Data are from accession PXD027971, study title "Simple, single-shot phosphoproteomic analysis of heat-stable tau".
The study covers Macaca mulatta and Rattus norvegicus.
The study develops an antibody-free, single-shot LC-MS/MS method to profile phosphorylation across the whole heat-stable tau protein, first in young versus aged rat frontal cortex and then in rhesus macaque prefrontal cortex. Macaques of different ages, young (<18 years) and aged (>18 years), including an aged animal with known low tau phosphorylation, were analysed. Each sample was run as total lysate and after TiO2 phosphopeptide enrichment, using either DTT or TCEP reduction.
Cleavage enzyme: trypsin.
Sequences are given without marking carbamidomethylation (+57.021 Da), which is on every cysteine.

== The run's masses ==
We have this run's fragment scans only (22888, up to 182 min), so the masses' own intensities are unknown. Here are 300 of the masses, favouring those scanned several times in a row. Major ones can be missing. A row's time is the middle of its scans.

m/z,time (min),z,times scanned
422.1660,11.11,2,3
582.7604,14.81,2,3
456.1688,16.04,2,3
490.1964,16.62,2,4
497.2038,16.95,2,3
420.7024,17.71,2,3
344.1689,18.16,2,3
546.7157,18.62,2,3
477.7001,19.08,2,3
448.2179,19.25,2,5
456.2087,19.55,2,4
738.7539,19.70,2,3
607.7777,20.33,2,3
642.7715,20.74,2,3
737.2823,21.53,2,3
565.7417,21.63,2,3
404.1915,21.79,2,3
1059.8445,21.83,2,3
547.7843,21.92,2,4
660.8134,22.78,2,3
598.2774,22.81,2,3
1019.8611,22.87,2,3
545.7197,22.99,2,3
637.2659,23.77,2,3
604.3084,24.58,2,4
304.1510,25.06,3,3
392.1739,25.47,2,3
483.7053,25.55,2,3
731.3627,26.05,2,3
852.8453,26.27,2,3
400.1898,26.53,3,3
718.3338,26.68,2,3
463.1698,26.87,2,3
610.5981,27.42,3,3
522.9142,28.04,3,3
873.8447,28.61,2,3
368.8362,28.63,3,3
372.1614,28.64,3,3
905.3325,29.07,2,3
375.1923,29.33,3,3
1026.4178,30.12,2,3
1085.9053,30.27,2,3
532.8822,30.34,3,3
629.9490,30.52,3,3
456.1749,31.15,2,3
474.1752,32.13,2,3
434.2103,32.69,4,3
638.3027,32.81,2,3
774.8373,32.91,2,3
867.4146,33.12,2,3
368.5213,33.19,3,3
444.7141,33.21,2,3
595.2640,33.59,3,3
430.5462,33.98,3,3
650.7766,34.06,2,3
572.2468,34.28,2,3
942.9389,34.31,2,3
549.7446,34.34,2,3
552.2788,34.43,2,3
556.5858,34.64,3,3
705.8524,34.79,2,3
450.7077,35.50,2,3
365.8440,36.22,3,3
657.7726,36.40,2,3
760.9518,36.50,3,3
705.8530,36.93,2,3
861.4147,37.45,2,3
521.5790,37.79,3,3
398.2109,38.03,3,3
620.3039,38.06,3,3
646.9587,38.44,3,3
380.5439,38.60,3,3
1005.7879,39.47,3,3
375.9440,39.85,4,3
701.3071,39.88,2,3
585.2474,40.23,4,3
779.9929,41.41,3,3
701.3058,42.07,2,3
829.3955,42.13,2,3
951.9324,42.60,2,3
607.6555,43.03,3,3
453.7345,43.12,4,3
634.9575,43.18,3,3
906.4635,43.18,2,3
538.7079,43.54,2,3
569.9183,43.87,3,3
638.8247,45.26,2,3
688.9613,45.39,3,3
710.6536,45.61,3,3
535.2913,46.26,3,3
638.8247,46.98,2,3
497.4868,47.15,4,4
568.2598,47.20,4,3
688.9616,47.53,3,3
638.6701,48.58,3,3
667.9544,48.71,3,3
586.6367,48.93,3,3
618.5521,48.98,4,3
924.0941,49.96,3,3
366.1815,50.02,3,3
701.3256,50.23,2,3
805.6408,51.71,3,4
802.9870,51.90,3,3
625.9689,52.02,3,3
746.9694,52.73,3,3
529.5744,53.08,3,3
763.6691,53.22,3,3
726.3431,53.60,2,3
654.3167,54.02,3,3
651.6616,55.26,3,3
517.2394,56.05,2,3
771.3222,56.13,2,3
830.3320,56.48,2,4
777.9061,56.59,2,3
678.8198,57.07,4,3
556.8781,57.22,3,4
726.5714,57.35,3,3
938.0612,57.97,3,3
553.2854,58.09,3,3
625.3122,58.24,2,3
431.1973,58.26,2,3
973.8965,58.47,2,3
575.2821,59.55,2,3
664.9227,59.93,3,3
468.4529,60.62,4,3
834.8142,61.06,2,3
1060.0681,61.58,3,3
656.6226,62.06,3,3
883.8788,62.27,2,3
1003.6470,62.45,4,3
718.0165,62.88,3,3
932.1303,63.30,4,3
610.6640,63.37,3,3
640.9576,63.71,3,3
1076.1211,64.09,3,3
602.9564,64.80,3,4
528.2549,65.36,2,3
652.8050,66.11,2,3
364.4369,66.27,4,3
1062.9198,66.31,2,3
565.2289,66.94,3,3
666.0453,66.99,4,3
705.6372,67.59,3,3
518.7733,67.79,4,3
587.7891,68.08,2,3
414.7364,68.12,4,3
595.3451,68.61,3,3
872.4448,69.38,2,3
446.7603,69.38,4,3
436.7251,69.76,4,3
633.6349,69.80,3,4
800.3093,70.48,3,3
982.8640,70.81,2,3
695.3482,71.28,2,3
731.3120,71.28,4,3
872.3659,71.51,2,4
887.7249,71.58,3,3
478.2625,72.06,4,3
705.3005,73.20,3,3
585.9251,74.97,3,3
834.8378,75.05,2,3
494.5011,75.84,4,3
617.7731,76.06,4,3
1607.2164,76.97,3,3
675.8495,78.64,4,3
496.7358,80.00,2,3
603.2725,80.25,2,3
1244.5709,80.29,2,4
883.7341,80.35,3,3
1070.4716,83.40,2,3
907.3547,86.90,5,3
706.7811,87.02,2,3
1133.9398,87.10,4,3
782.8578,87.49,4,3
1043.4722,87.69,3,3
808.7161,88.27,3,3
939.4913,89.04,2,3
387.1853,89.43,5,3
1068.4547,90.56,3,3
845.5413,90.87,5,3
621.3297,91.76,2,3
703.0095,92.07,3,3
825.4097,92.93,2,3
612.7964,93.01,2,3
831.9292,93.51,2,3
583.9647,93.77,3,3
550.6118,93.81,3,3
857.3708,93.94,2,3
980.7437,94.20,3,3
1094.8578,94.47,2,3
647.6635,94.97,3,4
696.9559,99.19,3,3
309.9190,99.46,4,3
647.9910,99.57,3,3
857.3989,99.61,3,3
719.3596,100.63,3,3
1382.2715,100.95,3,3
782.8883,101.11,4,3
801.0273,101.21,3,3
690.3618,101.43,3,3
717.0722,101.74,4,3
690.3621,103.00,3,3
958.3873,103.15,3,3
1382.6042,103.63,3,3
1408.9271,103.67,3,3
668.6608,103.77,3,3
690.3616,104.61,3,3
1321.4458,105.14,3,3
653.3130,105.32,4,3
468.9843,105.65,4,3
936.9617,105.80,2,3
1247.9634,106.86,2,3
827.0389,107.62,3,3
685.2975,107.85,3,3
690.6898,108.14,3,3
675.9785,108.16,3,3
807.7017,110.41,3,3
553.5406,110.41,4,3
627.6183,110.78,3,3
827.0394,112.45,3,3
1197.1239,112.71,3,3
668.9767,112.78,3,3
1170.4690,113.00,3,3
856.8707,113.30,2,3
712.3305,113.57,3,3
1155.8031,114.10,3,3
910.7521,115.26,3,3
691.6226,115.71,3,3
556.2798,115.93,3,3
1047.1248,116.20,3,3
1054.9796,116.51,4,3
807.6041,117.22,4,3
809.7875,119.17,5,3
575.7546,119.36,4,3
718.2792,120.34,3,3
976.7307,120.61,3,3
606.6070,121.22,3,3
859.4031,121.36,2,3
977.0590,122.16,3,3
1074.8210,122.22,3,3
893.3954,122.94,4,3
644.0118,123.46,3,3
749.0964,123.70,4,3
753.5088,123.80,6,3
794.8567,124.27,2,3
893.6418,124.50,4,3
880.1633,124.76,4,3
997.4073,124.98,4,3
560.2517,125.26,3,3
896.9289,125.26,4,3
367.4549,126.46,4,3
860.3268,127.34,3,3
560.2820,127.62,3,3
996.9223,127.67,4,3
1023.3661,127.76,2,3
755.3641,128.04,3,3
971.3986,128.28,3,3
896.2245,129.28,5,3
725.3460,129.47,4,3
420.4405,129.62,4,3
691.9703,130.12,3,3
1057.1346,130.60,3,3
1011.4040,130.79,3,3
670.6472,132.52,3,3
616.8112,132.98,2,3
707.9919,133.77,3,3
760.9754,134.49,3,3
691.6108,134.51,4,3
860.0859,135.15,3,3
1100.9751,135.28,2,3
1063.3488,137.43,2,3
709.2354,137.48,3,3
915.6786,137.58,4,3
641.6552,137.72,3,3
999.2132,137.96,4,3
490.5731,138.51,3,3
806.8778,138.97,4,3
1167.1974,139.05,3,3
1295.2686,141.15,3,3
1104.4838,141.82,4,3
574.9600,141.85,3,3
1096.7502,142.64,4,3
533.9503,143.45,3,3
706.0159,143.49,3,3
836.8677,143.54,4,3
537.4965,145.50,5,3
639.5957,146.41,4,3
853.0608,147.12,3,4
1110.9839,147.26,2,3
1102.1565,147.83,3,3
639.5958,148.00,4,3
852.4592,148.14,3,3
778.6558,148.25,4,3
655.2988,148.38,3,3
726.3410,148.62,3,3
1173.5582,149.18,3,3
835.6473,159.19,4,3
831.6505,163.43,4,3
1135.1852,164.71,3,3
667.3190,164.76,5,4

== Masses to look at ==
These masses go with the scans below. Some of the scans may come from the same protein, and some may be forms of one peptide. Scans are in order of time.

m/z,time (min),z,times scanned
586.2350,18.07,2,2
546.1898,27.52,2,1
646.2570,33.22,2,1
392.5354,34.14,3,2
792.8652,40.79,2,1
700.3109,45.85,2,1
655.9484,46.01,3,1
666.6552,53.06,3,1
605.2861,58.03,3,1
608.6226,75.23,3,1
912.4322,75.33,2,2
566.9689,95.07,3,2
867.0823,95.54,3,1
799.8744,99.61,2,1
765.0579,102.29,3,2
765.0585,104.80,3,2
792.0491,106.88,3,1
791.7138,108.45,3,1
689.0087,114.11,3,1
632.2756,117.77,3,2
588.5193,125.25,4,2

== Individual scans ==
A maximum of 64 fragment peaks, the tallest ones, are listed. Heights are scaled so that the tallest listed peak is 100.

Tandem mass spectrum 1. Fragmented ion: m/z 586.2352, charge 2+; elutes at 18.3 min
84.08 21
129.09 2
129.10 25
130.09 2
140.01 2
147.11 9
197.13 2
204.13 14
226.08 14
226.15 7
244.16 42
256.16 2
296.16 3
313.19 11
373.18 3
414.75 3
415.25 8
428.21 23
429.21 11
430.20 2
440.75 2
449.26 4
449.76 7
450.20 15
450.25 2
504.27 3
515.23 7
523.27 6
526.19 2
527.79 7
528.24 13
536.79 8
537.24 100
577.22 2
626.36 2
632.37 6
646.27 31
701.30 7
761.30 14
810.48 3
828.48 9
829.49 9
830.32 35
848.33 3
Ion assignments:
147.11,y1 +K
244.16,y2 +P
526.19,y4 +DS(ph)
373.18,b3 +TDR
430.20,b4 +G
646.27,b6 +TD
761.30,b7 +D
129.10,y1-H2O
130.09,y1-NH3
226.15,y2-H2O
313.19,y3-H3PO4
428.21,y4-H3PO4
701.30,y7-H3PO4
429.21,y8-H3PO4++
830.32,b8-H3PO4
537.24,parent-H3PO4++
577.22,parent-H2O++
84.08,imm(K-NH3)
Putative IDs:
1) TDRGTDDS(ph)PK - 0.99

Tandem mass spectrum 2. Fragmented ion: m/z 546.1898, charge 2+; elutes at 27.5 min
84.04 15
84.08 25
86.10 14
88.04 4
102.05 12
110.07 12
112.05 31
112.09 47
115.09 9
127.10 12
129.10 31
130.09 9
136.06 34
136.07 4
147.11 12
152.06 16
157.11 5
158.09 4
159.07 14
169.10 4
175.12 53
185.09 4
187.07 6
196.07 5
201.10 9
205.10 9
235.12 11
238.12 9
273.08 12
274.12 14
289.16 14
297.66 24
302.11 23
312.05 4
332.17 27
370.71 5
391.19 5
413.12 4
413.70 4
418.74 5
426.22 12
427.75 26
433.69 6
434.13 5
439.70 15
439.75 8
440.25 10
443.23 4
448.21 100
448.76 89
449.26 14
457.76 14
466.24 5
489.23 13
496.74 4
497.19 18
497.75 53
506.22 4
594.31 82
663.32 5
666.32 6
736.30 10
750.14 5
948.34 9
Ion assignments:
175.12,y1 +R
289.16,y2 +N
426.22,y3 +H
594.31,y5 +PA
297.66,y5++
157.11,y1-H2O
158.09,y1-NH3
663.32,y6-H3PO4
332.17,y6-H3PO4++
413.70,y7-H3PO4++
497.19,parent-H3PO4++
110.07,imm(H)
112.09,imm(R-NH3)
136.07,imm(Y)
Putative IDs:
1) S(ph)YS(ph)PAHNR - 0.98

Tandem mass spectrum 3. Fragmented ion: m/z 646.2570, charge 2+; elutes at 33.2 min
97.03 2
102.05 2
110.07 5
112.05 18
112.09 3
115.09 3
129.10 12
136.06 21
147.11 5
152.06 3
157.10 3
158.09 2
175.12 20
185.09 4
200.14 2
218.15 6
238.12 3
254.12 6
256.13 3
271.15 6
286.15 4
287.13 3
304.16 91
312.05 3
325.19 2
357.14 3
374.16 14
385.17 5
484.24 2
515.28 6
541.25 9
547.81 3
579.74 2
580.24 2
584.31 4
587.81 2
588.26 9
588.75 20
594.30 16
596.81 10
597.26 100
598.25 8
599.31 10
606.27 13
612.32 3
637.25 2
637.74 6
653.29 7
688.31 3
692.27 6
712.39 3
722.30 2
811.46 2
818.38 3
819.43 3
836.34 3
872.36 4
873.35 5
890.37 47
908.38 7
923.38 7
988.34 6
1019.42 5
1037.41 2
Ion assignments:
175.12,y1 +R
304.16,y2 +E
653.29,y5 +FSD
271.15,b2 +NR
988.34,b8
158.09,y1-NH3
286.15,y2-H2O
287.13,y2-NH3
722.30,y6-H3PO4
836.34,y7-H3PO4
923.38,y8-H3PO4
254.12,b2-NH3
541.25,b5-H3PO4
688.31,b6-H3PO4
890.37,b8-H3PO4
1019.42,b9-H3PO4
597.26,parent-H3PO4++
637.25,parent-H2O++
637.74,parent-NH3++
102.05,imm(E)
112.09,imm(R-NH3)
Putative IDs:
1) NRSNS(ph)FSDER - 0.90
2) NRS(ph)NSFSDER - 0.10
Too few site-determining ions to place the modification firmly.

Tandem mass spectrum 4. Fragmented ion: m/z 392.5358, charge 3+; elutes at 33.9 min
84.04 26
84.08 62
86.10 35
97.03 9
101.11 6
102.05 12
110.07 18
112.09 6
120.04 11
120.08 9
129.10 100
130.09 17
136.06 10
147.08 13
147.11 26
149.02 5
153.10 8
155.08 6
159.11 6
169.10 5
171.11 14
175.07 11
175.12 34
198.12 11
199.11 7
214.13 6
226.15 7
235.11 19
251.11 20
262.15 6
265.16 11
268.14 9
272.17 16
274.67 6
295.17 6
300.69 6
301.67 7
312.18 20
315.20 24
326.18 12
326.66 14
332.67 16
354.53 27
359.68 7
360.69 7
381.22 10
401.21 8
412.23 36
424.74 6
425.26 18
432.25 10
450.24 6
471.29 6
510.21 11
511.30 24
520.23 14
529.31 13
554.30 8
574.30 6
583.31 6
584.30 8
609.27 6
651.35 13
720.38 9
Ion assignments:
175.12,y1 +R
312.18,y2 +H
425.26,y3 +I
554.30,y4 +E
651.35,y5 +P
326.18,y5++
720.38,y6-H3PO4
360.69,y6-H3PO4++
424.74,y7-H3PO4++
171.11,b3-NH3++
84.04,imm(E-H2O)
84.08,imm(K-NH3)
86.10,imm(L/I)
101.11,imm(K)
102.05,imm(E)
110.07,imm(H)
112.09,imm(R-NH3)
Putative IDs:
1) TKKS(ph)PEIHR - 0.99

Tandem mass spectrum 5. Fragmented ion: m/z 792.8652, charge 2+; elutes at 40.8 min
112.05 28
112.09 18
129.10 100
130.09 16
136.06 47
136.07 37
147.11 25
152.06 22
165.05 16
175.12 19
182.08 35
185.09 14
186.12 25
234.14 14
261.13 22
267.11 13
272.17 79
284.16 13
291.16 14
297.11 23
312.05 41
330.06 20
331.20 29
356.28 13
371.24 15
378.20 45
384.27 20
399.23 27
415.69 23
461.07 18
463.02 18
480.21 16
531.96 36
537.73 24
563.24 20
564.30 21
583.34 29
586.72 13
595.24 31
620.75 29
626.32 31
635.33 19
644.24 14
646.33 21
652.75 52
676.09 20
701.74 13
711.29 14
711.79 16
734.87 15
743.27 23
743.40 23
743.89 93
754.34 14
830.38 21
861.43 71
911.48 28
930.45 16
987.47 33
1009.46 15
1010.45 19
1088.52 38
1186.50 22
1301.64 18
Ion assignments:
147.11,y1 +K
234.14,y2 +S
291.16,y3 +G
378.20,y4 +S
564.30,y6 +SV
635.33,y7 +A
861.43,y9 +PE
1186.50,y12 +TGS(ph)
186.12,b2 +GK
399.23,b5 +GGV
129.10,y1-H2O
130.09,y1-NH3
930.45,y10-H3PO4
987.47,y11-H3PO4
1088.52,y12-H3PO4
626.32,b8-H3PO4
711.29,b16-NH3++
371.24,a5
711.79,b16-NH3++ isotope
Putative IDs:
1) GKGGVTGS(ph)PEASVSGSK - 0.95

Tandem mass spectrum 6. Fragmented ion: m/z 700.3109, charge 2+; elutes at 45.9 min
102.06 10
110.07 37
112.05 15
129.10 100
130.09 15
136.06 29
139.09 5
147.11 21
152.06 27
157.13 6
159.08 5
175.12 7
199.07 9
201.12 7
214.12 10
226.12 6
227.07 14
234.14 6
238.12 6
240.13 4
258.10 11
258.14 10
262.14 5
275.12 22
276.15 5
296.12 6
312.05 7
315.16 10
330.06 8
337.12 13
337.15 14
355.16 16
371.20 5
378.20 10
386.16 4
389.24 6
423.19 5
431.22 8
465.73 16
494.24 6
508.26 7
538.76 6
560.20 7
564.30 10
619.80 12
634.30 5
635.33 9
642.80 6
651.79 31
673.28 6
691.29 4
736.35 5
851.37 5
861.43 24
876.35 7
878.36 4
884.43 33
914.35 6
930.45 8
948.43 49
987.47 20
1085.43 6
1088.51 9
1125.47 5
Compared with scan 5, this peptide measures about 185.11 Da lighter. Recurring here: that scan's y1, y2, y4, y6, y7 and y9.
Ion assignments:
147.11,y1 +K
234.14,y2 +S
378.20,y4 +SG
564.30,y6 +SV
635.33,y7 +A
861.43,y9 +PE
431.22,y9++
214.12,b3 +GGV
315.16,b4 +T
129.10,y1-H2O
130.09,y1-NH3
930.45,y10-H3PO4
465.73,y10-H3PO4++
987.47,y11-H3PO4
494.24,y11-H3PO4++
1088.51,y12-H3PO4
240.13,int. GVT-H2O
258.14,int. GVT
102.06,imm(E)
Putative IDs:
1) GGVTGS(ph)PEASVSGSK - 0.99

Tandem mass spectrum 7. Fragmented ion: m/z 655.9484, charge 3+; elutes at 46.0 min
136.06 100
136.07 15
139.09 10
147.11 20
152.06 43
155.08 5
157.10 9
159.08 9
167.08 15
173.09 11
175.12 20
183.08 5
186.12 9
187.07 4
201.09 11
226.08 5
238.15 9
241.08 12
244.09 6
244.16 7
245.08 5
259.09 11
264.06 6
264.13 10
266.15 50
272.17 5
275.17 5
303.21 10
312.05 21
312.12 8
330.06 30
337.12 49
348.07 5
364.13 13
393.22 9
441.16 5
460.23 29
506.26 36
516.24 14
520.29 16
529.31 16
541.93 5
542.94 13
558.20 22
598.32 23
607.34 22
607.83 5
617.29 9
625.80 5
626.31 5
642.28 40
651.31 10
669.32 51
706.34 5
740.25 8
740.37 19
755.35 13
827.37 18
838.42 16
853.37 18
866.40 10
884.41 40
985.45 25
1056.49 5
Ion assignments:
147.11,y1 +K
275.17,y2 +Q
506.26,y5 +GSS
669.32,y6 +Y
884.41,y9 +GSA
985.45,y10 +T
1056.49,y11 +A
625.80,y13++ +PP
364.13,b3 +S(ph)PV
173.09,y3-NH3++
651.31,y6-H2O
866.40,y9-H2O
617.29,y13-NH3++
167.08,b2-H3PO4
266.15,b3-H3PO4
136.07,imm(Y)
Putative IDs:
1) S(ph)PVGKS(ph)PPATGSAYGSSQK - 0.99

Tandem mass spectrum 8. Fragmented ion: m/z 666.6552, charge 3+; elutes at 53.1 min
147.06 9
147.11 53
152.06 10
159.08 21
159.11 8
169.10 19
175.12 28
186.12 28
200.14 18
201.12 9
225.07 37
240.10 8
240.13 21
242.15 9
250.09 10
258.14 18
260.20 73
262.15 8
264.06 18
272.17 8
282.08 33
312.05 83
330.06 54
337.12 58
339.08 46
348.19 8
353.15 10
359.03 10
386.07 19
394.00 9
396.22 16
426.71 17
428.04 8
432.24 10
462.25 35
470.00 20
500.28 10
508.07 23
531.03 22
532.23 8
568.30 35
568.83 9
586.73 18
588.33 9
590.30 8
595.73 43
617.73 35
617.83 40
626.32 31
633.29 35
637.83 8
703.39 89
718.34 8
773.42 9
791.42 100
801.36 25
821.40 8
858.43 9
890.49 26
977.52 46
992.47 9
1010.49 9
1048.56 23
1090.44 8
Against scan 5, the neutral mass is about 413.23 Da heavier. Shared peaks include that scan's b2 and y1. Moved by the same mass: scan 5's y4 to 791.42 (y8 here), y6 to 977.52 (y10 here), y7 to 1048.56 (y11 here).
Ion assignments:
147.11,y1 +K
260.20,y2 +L
432.24,y4 +GD
791.42,y8
396.22,y8++
890.49,y9 +V
977.52,y10 +S
1048.56,y11 +A
637.83,y13++ +PE
186.12,b2 +GK
500.28,b6
773.42,y8-H2O
169.10,b2-NH3
626.32,b8-H3PO4
426.71,b10-H3PO4++
1010.49,b12-H3PO4
1090.44,b12-H2O
240.13,int. GVT-H2O
258.14,int. GVT
Putative IDs:
1) GKGGVTGS(ph)PEASVSGSKGDLK - 0.98

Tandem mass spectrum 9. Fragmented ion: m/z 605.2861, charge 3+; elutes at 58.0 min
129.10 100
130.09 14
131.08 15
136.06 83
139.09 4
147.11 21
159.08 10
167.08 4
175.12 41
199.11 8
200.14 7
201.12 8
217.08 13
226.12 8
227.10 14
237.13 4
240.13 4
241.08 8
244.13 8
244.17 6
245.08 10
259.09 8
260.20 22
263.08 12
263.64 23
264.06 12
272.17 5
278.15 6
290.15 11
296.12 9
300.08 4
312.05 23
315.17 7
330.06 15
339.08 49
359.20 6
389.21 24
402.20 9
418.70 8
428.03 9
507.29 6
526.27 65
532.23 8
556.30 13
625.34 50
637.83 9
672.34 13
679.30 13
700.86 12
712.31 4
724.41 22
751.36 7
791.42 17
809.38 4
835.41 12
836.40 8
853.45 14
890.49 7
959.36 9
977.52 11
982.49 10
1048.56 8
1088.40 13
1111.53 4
Ion assignments:
147.11,y1 +K
260.20,y2 +L
791.42,y8
890.49,y9 +V
977.52,y10 +S
1048.56,y11 +A
637.83,y13++ +PE
315.17,b4
129.10,y1-H2O
130.09,y1-NH3
672.34,y14-H3PO4++
700.86,y15-H3PO4++
Putative IDs:
1) GGVTGS(ph)PEASVSGSKGDLK via the M+1 peak - 0.90

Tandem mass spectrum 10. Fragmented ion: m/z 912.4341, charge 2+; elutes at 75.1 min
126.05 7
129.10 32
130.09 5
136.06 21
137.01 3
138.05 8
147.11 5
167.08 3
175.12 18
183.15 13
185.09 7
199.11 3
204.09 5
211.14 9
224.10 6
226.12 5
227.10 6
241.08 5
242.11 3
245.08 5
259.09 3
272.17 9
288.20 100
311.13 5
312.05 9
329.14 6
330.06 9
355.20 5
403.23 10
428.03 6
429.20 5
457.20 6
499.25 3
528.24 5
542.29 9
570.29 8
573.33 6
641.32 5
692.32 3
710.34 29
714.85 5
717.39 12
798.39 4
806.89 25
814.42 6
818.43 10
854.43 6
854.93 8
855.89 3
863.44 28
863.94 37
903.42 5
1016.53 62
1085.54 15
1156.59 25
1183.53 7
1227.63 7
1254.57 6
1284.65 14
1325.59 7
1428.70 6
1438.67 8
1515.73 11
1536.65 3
Ion assignments:
175.12,y1 +R
288.20,y2 +I
403.23,y3 +D
573.33,y5 +AV
717.39,y7 +GS
818.43,y8 +T
1016.53,y10 +PT
1183.53,y11 +S(ph)
1254.57,y12 +A
1325.59,y13 +A
855.89,y18++
211.14,b2 +LP
355.20,b4 +SG
499.25,b6 +SG
570.29,b7 +A
641.32,b8 +A
1536.65,b17
1085.54,y11-H3PO4
1156.59,y12-H3PO4
1227.63,y13-H3PO4
1284.65,y14-H3PO4
1428.70,y16-H3PO4
714.85,y16-H3PO4++
1515.73,y17-H3PO4
806.89,y18-H3PO4++
710.34,b9-H3PO4
1438.67,b17-H3PO4
183.15,a2
542.29,a7
863.44,parent-H3PO4++
903.42,parent-H2O++
167.08,int. PS-H2O
185.09,int. PS
199.11,int. PT
224.10,int. PSG-H2O
242.11,int. PSG
329.14,int. PSGS
457.20,int. PSGSGA
863.94,parent-H3PO4++ isotope
Putative IDs:
1) LPSGSGAAS(ph)PTTGSAVDIR - 0.99

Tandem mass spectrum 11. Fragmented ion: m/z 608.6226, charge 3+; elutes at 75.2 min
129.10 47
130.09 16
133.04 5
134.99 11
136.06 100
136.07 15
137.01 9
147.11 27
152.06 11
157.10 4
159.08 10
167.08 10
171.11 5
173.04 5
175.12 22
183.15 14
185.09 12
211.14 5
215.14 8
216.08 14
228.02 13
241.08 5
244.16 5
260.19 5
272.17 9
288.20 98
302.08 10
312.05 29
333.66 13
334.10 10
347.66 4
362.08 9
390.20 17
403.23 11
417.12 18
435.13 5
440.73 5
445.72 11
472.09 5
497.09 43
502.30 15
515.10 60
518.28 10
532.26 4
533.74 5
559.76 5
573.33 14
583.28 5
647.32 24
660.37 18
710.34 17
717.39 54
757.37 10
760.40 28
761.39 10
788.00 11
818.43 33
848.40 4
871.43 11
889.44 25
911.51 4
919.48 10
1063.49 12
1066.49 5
Same neutral mass as scan 10, in a different charge state and at about the same time. The peaks in common include that scan's b2, y1, y2, y3, y5, y7 and y8.
Ion assignments:
175.12,y1 +R
288.20,y2 +I
403.23,y3 +D
502.30,y4 +V
573.33,y5 +A
660.37,y6 +S
717.39,y7 +G
818.43,y8 +T
919.48,y9 +T
211.14,b2 +LP
710.34,b9-H3PO4
183.15,a2
Putative IDs:
1) LPSGSGAAS(ph)PTTGSAVDIR - 0.75
2) LPS(ph)GSGAASPTTGSAVDIR - 0.10
3) LPSGS(ph)GAASPTTGSAVDIR - 0.10
Too few site-determining ions to place the modification firmly.

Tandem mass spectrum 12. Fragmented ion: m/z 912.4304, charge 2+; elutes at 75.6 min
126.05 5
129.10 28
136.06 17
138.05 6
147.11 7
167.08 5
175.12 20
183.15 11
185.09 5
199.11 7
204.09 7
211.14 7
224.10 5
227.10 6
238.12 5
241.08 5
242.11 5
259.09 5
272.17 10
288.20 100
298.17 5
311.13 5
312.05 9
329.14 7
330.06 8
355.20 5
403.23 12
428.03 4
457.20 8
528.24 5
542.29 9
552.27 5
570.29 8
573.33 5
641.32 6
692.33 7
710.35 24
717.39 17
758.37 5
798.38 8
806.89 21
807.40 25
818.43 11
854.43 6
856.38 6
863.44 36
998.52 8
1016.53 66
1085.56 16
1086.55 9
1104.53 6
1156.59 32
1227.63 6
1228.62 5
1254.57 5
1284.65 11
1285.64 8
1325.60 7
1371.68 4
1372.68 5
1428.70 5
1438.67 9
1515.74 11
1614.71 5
The same precursor as scan 10. Shared peaks include that scan's y2, y3, y5, y7, y8, y10, y12 and y13.
Ion assignments:
175.12,y1 +R
288.20,y2 +I
403.23,y3 +D
573.33,y5 +AV
717.39,y7 +GS
818.43,y8 +T
1016.53,y10 +PT
1254.57,y12 +AS(ph)
1325.60,y13 +A
211.14,b2 +LP
298.17,b3 +S
355.20,b4 +G
570.29,b7 +SGA
641.32,b8 +A
998.52,y10-H2O
1085.56,y11-H3PO4
1156.59,y12-H3PO4
1227.63,y13-H3PO4
1284.65,y14-H3PO4
1371.68,y15-H3PO4
1428.70,y16-H3PO4
1515.74,y17-H3PO4
758.37,y17-H3PO4++
806.89,y18-H3PO4++
552.27,b7-H2O
710.35,b9-H3PO4
807.40,b10-H3PO4
1438.67,b17-H3PO4
183.15,a2
542.29,a7
863.44,parent-H3PO4++
167.08,int. PS-H2O
185.09,int. PS
199.11,int. PT
224.10,int. PSG-H2O
242.11,int. PSG
329.14,int. PSGS
457.20,int. PSGSGA
1372.68,y15-H3PO4 isotope
Putative IDs:
1) LPSGSGAAS(ph)PTTGSAVDIR - 0.99

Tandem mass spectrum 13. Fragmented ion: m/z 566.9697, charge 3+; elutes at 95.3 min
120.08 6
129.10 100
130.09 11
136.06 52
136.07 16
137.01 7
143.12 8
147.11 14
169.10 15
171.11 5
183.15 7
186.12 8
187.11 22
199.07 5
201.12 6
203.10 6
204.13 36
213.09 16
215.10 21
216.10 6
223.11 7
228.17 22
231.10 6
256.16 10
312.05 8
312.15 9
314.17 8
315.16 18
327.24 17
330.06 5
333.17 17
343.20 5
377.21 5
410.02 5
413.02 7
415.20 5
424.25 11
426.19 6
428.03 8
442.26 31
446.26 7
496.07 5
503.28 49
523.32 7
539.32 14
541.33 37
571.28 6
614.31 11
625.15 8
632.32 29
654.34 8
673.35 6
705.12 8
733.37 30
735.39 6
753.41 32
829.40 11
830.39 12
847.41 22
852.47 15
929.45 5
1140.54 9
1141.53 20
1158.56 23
Ion assignments:
147.11,y1 +K
204.13,y2 +G
333.17,y3 +E
446.26,y4 +L
503.28,y5 +G
632.32,y6 +E
733.37,y7 +T
847.41,y8 +N
1158.56,y11 +PDV
215.10,b2 +VD
314.17,b3 +V
442.26,b4 +K
541.33,b5 +V
753.41,b7 +PD
377.21,b7++
852.47,b8 +V
129.10,y1-H2O
130.09,y1-NH3
186.12,y2-H2O
315.16,y3-H2O
614.31,y6-H2O
829.40,y8-H2O
830.39,y8-NH3
415.20,y8-H2O++
929.45,y9-NH3
1140.54,y11-H2O
1141.53,y11-NH3
424.25,b4-H2O
523.32,b5-H2O
187.11,a2
143.12,int. GL-CO
171.11,int. GL
203.10,int. TE-CO
213.09,int. PD
216.10,int. NT
228.17,int. VK
231.10,int. TE
312.15,int. VPD
327.24,int. VKV
343.20,int. DVK
426.19,int. PDVN
Putative IDs:
1) VDVKVPDVNTEGLEGK - 0.99

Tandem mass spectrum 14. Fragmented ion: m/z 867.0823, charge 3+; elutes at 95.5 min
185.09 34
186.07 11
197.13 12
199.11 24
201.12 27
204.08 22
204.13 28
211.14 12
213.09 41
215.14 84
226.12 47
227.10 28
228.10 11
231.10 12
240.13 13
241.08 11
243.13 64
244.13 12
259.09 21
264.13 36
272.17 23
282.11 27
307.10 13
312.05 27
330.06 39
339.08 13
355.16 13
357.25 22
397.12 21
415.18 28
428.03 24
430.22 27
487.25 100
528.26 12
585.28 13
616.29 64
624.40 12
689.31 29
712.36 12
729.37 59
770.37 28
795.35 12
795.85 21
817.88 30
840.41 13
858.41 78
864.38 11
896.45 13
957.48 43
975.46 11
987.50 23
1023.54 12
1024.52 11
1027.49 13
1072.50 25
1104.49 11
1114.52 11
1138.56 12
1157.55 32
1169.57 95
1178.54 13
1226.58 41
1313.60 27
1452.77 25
Ion assignments:
204.13,y2 +GK
430.22,y4 +PE
487.25,y5 +G
244.13,y5++
616.29,y6 +E
729.37,y7 +I
858.41,y8 +E
957.48,y9 +V
1072.50,y10 +D
1169.57,y11 +P
585.28,y11++
1226.58,y12 +G
1313.60,y13 +S
1178.54,y23++
243.13,b2 +LE
415.18,b4 +GD
528.26,b5 +L
1023.54,b10
1138.56,b11 +D
840.41,y8-H2O
215.14,a2
185.09,int. PD-CO
199.11,int. PE-CO
213.09,int. PD
227.10,int. PE
Putative IDs:
1) LEGDLKGPNVDM(ox)SGPDVEIEGPEGK via the M+1 peak - 0.99

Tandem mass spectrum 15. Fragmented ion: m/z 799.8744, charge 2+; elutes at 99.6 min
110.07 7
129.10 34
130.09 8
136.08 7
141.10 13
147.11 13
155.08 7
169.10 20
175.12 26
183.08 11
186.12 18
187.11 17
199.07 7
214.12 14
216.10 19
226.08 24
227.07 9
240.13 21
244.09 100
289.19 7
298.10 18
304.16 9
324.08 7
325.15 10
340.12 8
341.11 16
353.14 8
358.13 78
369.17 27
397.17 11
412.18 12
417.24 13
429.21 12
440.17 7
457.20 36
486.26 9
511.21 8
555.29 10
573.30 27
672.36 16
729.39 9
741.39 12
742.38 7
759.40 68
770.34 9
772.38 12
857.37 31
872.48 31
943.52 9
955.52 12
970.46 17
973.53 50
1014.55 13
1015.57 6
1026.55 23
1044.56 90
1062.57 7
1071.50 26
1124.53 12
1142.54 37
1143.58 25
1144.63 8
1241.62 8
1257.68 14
Ion assignments:
175.12,y1 +R
304.16,y2 +E
417.24,y3 +L
770.34,y6 +VSS(ph)
857.37,y7 +S
970.46,y8 +L
1071.50,y9 +T
1142.54,y10 +A
1241.62,y11 +V
244.09,b2 +NE
358.13,b3 +N
457.20,b4 +V
486.26,y4-H3PO4
573.30,y5-H3PO4
672.36,y6-H3PO4
759.40,y7-H3PO4
872.48,y8-H3PO4
973.53,y9-H3PO4
1044.56,y10-H3PO4
1124.53,y10-H2O
1257.68,y12-H3PO4
226.08,b2-H2O
227.07,b2-NH3
340.12,b3-H2O
341.11,b3-NH3
440.17,b4-NH3
511.21,b5-NH3
216.10,a2
429.21,a4
169.10,int. SV-H2O
186.12,int. NV-CO
187.11,int. SV
214.12,int. NV
Putative IDs:
1) NENVATLSVSS(ph)LER - 0.95

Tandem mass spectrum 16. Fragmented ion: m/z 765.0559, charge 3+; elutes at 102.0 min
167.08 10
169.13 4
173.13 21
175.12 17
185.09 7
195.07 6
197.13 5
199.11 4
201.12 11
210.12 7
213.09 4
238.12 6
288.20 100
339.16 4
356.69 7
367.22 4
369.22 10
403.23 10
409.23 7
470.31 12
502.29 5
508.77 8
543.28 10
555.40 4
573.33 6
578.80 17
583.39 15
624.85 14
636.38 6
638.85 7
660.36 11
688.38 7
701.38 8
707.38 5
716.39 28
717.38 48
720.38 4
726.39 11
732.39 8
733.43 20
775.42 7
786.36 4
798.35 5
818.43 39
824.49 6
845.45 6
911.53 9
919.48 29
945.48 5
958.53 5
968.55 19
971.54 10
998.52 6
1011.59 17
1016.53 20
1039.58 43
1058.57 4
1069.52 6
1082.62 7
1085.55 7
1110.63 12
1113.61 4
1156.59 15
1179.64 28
Against scan 10, this peptide measures about 469.29 Da heavier. Shared peaks include scan 10's y1, y2, y3, y5, y7, y8 and y10. Shifted by that mass: scan 10's b4 to 824.49 (b8 here), b6 to 968.55 (b10 here), b7 to 1039.58 (b11 here).
Ion assignments:
175.12,y1 +R
288.20,y2 +I
403.23,y3 +D
502.29,y4 +V
573.33,y5 +A
660.36,y6 +S
717.38,y7 +G
818.43,y8 +T
919.48,y9 +T
1016.53,y10 +P
508.77,y10++
201.12,b2 +TV
470.31,b4 +IR
583.39,b5 +L
824.49,b8 +PSG
911.53,b9 +S
968.55,b10 +G
1039.58,b11 +A
998.52,y10-H2O
1085.55,y11-H3PO4
543.28,y11-H3PO4++
1156.59,y12-H3PO4
578.80,y12-H3PO4++
798.35,y17-H2O++
1179.64,b13-H3PO4
638.85,b14-H3PO4++
173.13,a2
555.40,a5
1011.59,a11
732.39,parent-H3PO4+++
167.08,int. PS-H2O
185.09,int. PS
199.11,int. PT
Putative IDs:
1) TVIRLPSGSGAAS(ph)PTTGSAVDIR - 0.99

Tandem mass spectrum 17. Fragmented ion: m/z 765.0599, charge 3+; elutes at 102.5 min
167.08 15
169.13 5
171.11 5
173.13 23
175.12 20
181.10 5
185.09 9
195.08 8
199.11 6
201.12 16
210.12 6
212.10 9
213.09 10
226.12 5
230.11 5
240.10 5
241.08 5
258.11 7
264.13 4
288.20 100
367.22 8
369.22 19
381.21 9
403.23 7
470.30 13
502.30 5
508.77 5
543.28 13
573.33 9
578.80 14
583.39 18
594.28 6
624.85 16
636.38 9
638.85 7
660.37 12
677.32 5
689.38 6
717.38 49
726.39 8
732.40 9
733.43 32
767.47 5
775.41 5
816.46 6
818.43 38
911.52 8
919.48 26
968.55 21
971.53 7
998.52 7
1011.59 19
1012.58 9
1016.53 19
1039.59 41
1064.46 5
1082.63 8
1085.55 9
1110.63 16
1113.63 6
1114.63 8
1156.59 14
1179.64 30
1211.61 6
The same precursor as scan 16. Shared peaks include that scan's y4, y5, y6, y7, y8, y9, y10 and y10++.
Ion assignments:
175.12,y1 +R
288.20,y2 +I
403.23,y3 +D
502.30,y4 +V
573.33,y5 +A
660.37,y6 +S
717.38,y7 +G
818.43,y8 +T
919.48,y9 +T
1016.53,y10 +P
508.77,y10++
201.12,b2 +TV
470.30,b4 +IR
583.39,b5 +L
767.47,b7 +PS
911.52,b9 +GS
968.55,b10 +G
1039.59,b11 +A
1110.63,b12 +A
998.52,y10-H2O
1085.55,y11-H3PO4
543.28,y11-H3PO4++
1156.59,y12-H3PO4
578.80,y12-H3PO4++
1179.64,b13-H3PO4
638.85,b14-H3PO4++
689.38,b15-H3PO4++
173.13,a2
1011.59,a11
1082.63,a12
167.08,int. PS-H2O
171.11,int. AV
181.10,int. PT-H2O
185.09,int. PS
199.11,int. PT
Putative IDs:
1) TVIRLPSGSGAAS(ph)PTTGSAVDIR - 0.99

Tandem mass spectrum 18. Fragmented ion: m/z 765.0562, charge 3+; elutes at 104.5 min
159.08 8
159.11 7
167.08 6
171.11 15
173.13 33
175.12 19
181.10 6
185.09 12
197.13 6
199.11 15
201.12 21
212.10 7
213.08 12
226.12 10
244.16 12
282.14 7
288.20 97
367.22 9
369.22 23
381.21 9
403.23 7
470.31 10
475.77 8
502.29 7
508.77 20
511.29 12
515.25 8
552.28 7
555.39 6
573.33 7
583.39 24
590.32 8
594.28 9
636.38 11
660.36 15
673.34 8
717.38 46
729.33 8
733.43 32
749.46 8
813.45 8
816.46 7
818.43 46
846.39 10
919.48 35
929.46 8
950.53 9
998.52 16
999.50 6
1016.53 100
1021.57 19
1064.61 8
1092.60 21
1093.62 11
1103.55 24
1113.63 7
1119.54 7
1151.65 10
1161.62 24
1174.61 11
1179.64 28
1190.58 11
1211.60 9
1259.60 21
The same precursor as scan 16, but 2 min later. A modification may sit on another residue here, which would move the fragments between the two sites. The peaks in common include scan 16's y4, y5, y6, y7, y8, y9, y10 and y10++.
Ion assignments:
175.12,y1 +R
288.20,y2 +I
403.23,y3 +D
502.29,y4 +V
573.33,y5 +A
660.36,y6 +S
717.38,y7 +G
818.43,y8 +T
919.48,y9 +T
1016.53,y10 +P
508.77,y10++
1103.55,y11 +S
552.28,y11++
1174.61,y12 +A
201.12,b2 +TV
470.31,b4 +IR
583.39,b5 +L
1119.54,b11
1190.58,b12 +A
998.52,y10-H2O
999.50,y10-NH3
749.46,b7-H3PO4
950.53,b10-H3PO4
475.77,b10-H3PO4++
1021.57,b11-H3PO4
511.29,b11-H3PO4++
1092.60,b12-H3PO4
1179.64,b13-H3PO4
1259.60,b13-H2O
590.32,b13-H3PO4++
173.13,a2
555.39,a5
159.08,int. AS
167.08,int. SP-H2O
171.11,int. AV
181.10,int. PT-H2O
185.09,int. SP
199.11,int. PT
Putative IDs:
1) TVIRLPS(ph)GSGAASPTTGSAVDIR - 0.55
2) TVIRLPSGS(ph)GAASPTTGSAVDIR - 0.45
Too few site-determining ions to place the modification firmly.

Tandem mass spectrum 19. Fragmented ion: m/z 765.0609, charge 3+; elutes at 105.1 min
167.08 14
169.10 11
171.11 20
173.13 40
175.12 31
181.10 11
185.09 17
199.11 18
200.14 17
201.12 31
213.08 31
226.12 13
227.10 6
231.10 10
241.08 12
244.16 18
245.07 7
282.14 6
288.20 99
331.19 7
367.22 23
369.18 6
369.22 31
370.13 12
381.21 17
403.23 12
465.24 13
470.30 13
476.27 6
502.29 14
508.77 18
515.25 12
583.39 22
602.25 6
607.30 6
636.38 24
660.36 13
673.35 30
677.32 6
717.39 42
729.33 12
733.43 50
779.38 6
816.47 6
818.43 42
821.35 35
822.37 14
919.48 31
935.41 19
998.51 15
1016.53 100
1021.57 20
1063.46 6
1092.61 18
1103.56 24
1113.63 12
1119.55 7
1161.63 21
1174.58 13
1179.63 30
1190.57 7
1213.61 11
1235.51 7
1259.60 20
Ion assignments:
175.12,y1 +R
288.20,y2 +I
403.23,y3 +D
502.29,y4 +V
660.36,y6 +SA
717.39,y7 +G
818.43,y8 +T
919.48,y9 +T
1016.53,y10 +P
508.77,y10++
1103.56,y11 +S
1174.58,y12 +A
201.12,b2 +TV
470.30,b4 +IR
583.39,b5 +L
1119.55,b11
1190.57,b12 +A
998.51,y10-H2O
1021.57,b11-H3PO4
1092.61,b12-H3PO4
1179.63,b13-H3PO4
1259.60,b13-H2O
173.13,a2
167.08,int. SP-H2O
171.11,int. AV
181.10,int. PT-H2O
185.09,int. SP
199.11,int. PT
Putative IDs:
1) TVIRLPS(ph)GSGAASPTTGSAVDIR - 0.45
2) TVIRLPSGS(ph)GAASPTTGSAVDIR - 0.45
Too few site-determining ions to place the modification firmly.

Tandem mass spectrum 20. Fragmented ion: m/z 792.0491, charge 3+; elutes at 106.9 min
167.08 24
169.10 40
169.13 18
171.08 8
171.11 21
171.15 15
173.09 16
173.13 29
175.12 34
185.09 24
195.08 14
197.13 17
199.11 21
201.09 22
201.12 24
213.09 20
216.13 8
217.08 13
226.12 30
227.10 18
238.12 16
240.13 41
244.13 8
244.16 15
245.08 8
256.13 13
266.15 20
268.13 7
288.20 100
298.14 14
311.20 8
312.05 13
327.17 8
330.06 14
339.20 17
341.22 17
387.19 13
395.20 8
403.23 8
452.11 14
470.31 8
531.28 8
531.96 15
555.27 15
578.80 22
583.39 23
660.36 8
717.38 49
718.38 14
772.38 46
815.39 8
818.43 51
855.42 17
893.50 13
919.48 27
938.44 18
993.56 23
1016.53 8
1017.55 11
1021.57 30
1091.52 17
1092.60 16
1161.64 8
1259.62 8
Ion assignments:
175.12,y1 +R
288.20,y2 +I
403.23,y3 +D
660.36,y6 +SAV
717.38,y7 +G
818.43,y8 +T
919.48,y9 +T
1016.53,y10 +P
201.12,b2 +TV
470.31,b4 +IR
583.39,b5 +L
578.80,y12-H3PO4++
1021.57,b11-H3PO4
1259.62,b13-H3PO4
173.13,a2
Putative IDs:
1) TVIRLPSGS(ph)GAAS(ph)PTTGSAVDIR via the M+1 peak - 0.50
2) TVIRLPS(ph)GSGAAS(ph)PTTGSAVDIR via the M+1 peak - 0.50
Too few site-determining ions to place the modification firmly.

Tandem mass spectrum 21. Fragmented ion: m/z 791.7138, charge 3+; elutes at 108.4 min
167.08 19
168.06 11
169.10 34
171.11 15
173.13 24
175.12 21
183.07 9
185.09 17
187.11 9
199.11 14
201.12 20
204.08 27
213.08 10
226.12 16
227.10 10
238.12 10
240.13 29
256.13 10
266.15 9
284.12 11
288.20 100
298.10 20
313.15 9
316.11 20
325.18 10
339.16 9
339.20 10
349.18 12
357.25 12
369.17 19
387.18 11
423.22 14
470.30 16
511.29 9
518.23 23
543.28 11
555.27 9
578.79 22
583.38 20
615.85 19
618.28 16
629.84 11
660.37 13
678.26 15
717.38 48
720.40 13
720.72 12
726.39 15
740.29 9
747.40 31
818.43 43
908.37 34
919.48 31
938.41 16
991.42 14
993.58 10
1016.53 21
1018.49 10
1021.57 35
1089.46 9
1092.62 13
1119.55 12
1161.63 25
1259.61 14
Against scan 17, this peptide measures about 79.96 Da heavier. Shared peaks include scan 17's b5, y1, y2, y6, y7, y8, y9 and y10. Shifted by that mass: scan 17's b11 to 1119.55.
Ion assignments:
175.12,y1 +R
288.20,y2 +I
660.37,y6
717.38,y7 +G
818.43,y8 +T
919.48,y9 +T
1016.53,y10 +P
201.12,b2 +TV
470.30,b4 +IR
583.38,b5 +L
1119.55,b11
543.28,y11-H3PO4++
578.79,y12-H3PO4++
1021.57,b11-H3PO4
511.29,b11-H3PO4++
1259.61,b13-H3PO4
173.13,a2
167.08,int. PS-H2O
171.11,int. AV
185.09,int. PS
199.11,int. PT
Putative IDs:
1) TVIRLPSGS(ph)GAAS(ph)PTTGSAVDIR - 0.50
2) TVIRLPS(ph)GSGAAS(ph)PTTGSAVDIR - 0.45
Too few site-determining ions to place the modification firmly.

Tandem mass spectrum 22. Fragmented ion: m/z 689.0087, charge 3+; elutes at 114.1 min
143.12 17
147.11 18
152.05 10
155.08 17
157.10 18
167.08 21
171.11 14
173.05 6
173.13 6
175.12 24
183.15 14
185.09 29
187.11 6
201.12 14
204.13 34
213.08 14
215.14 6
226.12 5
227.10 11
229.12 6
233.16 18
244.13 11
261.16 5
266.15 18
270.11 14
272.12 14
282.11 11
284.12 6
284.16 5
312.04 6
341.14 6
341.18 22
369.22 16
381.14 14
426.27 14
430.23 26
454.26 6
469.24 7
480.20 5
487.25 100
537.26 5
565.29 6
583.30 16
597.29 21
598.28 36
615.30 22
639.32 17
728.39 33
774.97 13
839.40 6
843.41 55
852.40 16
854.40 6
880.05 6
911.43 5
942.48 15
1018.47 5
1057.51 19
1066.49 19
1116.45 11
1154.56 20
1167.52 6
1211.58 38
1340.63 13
Ion assignments:
147.11,y1 +K
204.13,y2 +G
430.23,y4 +PE
487.25,y5 +G
244.13,y5++
615.30,y6 +Q
728.39,y7 +L
843.41,y8 +D
942.48,y9 +V
1057.51,y10 +D
1154.56,y11 +P
1211.58,y12 +G
1340.63,y13 +E
173.05,b2 +GD
272.12,b3 +V
911.43,b10
187.11,y2-NH3
469.24,y5-H2O
597.29,y6-H2O
598.28,y6-NH3
537.26,b6-H2O
143.12,int. GL-CO
155.08,int. GP
157.10,int. VG
167.08,int. PS-H2O
171.11,int. GL
185.09,int. PS
201.12,int. DL-CO
213.08,int. PD
227.10,int. PE
229.12,int. DL
266.15,int. VPS-H2O
270.11,int. GPD
284.12,int. EGP
284.16,int. VPS
341.14,int. GPEG
341.18,int. PSVG
454.26,int. PSVGL
583.30,int. PSVGLE
Putative IDs:
1) GDVPSVGLEGPDVDLQGPEGK - 0.99

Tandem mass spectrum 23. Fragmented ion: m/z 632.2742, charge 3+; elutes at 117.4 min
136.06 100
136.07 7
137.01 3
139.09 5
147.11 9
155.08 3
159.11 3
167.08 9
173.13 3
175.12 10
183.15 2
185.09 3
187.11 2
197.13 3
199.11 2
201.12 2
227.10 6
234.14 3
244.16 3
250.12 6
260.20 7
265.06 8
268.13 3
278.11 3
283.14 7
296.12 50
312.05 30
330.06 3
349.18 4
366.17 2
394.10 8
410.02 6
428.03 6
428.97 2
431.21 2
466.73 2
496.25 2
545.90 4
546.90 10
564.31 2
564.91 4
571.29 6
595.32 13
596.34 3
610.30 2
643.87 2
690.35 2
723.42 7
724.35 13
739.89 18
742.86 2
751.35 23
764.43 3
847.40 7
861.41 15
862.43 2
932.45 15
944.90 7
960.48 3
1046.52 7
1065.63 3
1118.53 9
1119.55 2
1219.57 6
Ion assignments:
175.12,y1 +R
349.18,y3 +SS
496.25,y4 +F
595.32,y5 +V
724.35,y6 +E
861.41,y7 +H
431.21,y7++
932.45,y8 +A
466.73,y8++
1118.53,y9 +W
1219.57,y10 +T
751.35,y13++ +PGQ
265.06,b2 +S(ph)P
394.10,b3 +E
167.08,b2-H3PO4
296.12,b3-H3PO4
283.14,int. PGQ
366.17,int. HEV
Putative IDs:
1) S(ph)PEPGQTWAHEVFSSR - 0.99

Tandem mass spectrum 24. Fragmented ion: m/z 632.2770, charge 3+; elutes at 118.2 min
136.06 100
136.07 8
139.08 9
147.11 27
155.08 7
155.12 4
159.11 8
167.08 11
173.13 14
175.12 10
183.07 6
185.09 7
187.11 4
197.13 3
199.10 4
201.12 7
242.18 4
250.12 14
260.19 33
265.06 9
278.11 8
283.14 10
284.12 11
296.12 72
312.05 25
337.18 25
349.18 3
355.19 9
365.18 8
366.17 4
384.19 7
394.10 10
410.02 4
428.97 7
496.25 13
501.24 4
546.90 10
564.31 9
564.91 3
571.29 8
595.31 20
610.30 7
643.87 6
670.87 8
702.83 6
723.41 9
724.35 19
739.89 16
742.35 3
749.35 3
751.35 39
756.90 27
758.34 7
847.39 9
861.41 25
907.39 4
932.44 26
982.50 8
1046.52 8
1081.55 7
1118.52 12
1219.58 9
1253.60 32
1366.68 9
The same precursor as scan 23. The peaks in common include scan 23's y4, y5, y6, y7, y8, y9, y10 and y13++.
Ion assignments:
175.12,y1 +R
349.18,y3 +SS
496.25,y4 +F
595.31,y5 +V
724.35,y6 +E
861.41,y7 +H
932.44,y8 +A
1118.52,y9 +W
1219.58,y10 +T
610.30,y10++
702.83,y12++ +GQ
751.35,y13++ +P
501.24,y13+++
265.06,b2 +S(ph)P
394.10,b3 +E
742.35,y13-H2O++
167.08,b2-H3PO4
296.12,b3-H3PO4
283.14,int. PGQ
284.12,int. EPG
366.17,int. HEV
384.19,int. PGQT
Putative IDs:
1) S(ph)PEPGQTWAHEVFSSR - 0.99

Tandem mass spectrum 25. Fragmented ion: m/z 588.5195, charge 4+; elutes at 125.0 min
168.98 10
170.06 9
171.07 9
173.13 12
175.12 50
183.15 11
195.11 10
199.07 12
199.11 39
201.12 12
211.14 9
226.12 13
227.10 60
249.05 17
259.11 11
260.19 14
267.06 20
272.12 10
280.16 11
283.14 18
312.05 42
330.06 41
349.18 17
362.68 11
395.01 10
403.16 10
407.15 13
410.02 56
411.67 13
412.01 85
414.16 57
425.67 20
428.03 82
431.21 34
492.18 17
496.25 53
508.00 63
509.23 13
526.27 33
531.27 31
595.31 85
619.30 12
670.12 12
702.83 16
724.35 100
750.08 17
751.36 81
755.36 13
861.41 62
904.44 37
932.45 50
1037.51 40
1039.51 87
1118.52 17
Against scan 24, the neutral mass is about 456.24 Da heavier. Shared peaks include scan 24's y4, y5, y6, y7, y8, y9, y12++ and y13++.
Ion assignments:
175.12,y1 +R
349.18,y3 +SS
496.25,y4 +F
595.31,y5 +V
724.35,y6 +E
362.68,y6++
861.41,y7 +H
431.21,y7++
932.45,y8 +A
1118.52,y9 +W
702.83,y12++ +GQT
751.36,y13++ +P
425.67,b7++
283.14,b3-H2O
526.27,b5-H3PO4
509.23,int. PEPGQ
Putative IDs:
1) KGDRS(ph)PEPGQTWAHEVFSSR - 0.99

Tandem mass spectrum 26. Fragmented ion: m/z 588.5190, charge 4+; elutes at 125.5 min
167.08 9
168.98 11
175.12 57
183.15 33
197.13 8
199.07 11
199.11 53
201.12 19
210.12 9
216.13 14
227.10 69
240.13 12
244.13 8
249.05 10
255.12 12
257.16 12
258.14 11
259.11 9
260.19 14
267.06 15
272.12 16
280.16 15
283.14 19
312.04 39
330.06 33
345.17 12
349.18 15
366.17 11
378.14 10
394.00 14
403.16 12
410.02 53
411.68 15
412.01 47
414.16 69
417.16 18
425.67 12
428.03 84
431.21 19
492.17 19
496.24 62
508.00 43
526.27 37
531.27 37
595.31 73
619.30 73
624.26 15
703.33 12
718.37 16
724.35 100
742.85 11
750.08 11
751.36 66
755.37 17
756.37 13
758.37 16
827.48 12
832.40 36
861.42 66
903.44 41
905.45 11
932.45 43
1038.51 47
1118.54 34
Same precursor as scan 25. Shared peaks include scan 25's y4, y5, y6, y7, y7++, y8, y9 and y13++.
Ion assignments:
175.12,y1 +R
349.18,y3 +SS
496.24,y4 +F
595.31,y5 +V
724.35,y6 +E
861.42,y7 +H
431.21,y7++
932.45,y8 +A
1118.54,y9 +W
751.36,y13++
624.26,b5
425.67,b7++ +PE
742.85,y13-NH3++
283.14,b3-H2O
526.27,b5-H3PO4
417.16,b7-NH3++
366.17,int. HEV
Putative IDs:
1) KGDRS(ph)PEPGQTWAHEVFSSR - 0.99

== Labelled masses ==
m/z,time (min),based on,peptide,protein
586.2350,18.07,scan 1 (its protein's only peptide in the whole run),TDRGTDDS(ph)PK,TCEAL3 (rests on one peptide)
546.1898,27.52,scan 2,S(ph)YS(ph)PAHNR,Thrap3
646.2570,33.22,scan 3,NRSNS(ph)FSDER (site uncertain),Ahnak
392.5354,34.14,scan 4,TKKS(ph)PEIHR,Thrap3
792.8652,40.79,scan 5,GKGGVTGS(ph)PEASVSGSK,Ahnak
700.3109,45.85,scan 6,GGVTGS(ph)PEASVSGSK,Ahnak
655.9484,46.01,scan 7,S(ph)PVGKS(ph)PPATGSAYGSSQK,Thrap3
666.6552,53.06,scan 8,GKGGVTGS(ph)PEASVSGSKGDLK,Ahnak
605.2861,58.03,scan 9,GGVTGS(ph)PEASVSGSKGDLK via the M+1 peak,Ahnak
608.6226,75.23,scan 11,LPSGSGAAS(ph)PTTGSAVDIR (site uncertain),Ahnak
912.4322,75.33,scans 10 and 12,LPSGSGAAS(ph)PTTGSAVDIR,Ahnak
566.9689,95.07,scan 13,VDVKVPDVNTEGLEGK,Ahnak
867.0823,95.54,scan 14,LEGDLKGPNVDM(ox)SGPDVEIEGPEGK via the M+1 peak,Ahnak
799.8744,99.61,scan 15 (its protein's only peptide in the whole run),NENVATLSVSS(ph)LER,ADGRB1 (rests on one peptide)
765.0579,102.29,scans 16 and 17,TVIRLPSGSGAAS(ph)PTTGSAVDIR,Ahnak
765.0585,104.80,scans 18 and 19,TVIRLPS(ph)GSGAASPTTGSAVDIR (site uncertain),Ahnak
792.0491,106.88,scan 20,TVIRLPSGS(ph)GAAS(ph)PTTGSAVDIR via the M+1 peak (site uncertain),Ahnak
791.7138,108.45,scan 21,TVIRLPSGS(ph)GAAS(ph)PTTGSAVDIR (site uncertain),Ahnak
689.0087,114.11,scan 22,GDVPSVGLEGPDVDLQGPEGK,Ahnak
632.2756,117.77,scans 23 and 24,S(ph)PEPGQTWAHEVFSSR,Ahnak
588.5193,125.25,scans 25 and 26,KGDRS(ph)PEPGQTWAHEVFSSR,Ahnak

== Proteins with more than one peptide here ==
- Scans 2, 4 and 7: 3 peptides of Thyroid hormone receptor-associated protein 3 (Thrap3, Q5M7V8, Rattus norvegicus). These scans cover residues 53-60, 315-333 and 666-674 of its 951 residues.
- Scans 3, 5, 6, 8, 9, 10, 11, 12, 13, 14, 16, 17, 18, 19, 20, 21, 22, 23, 24, 25 and 26: 12 peptides of AHNAK nucleoprotein (Ahnak, A0ABK0LFP9, Rattus norvegicus). These scans cover residues 125-144, 240-262, 943-958, 2230-2254, 5012-5032, 5519-5539 and 5573-5582 of its 5678 residues.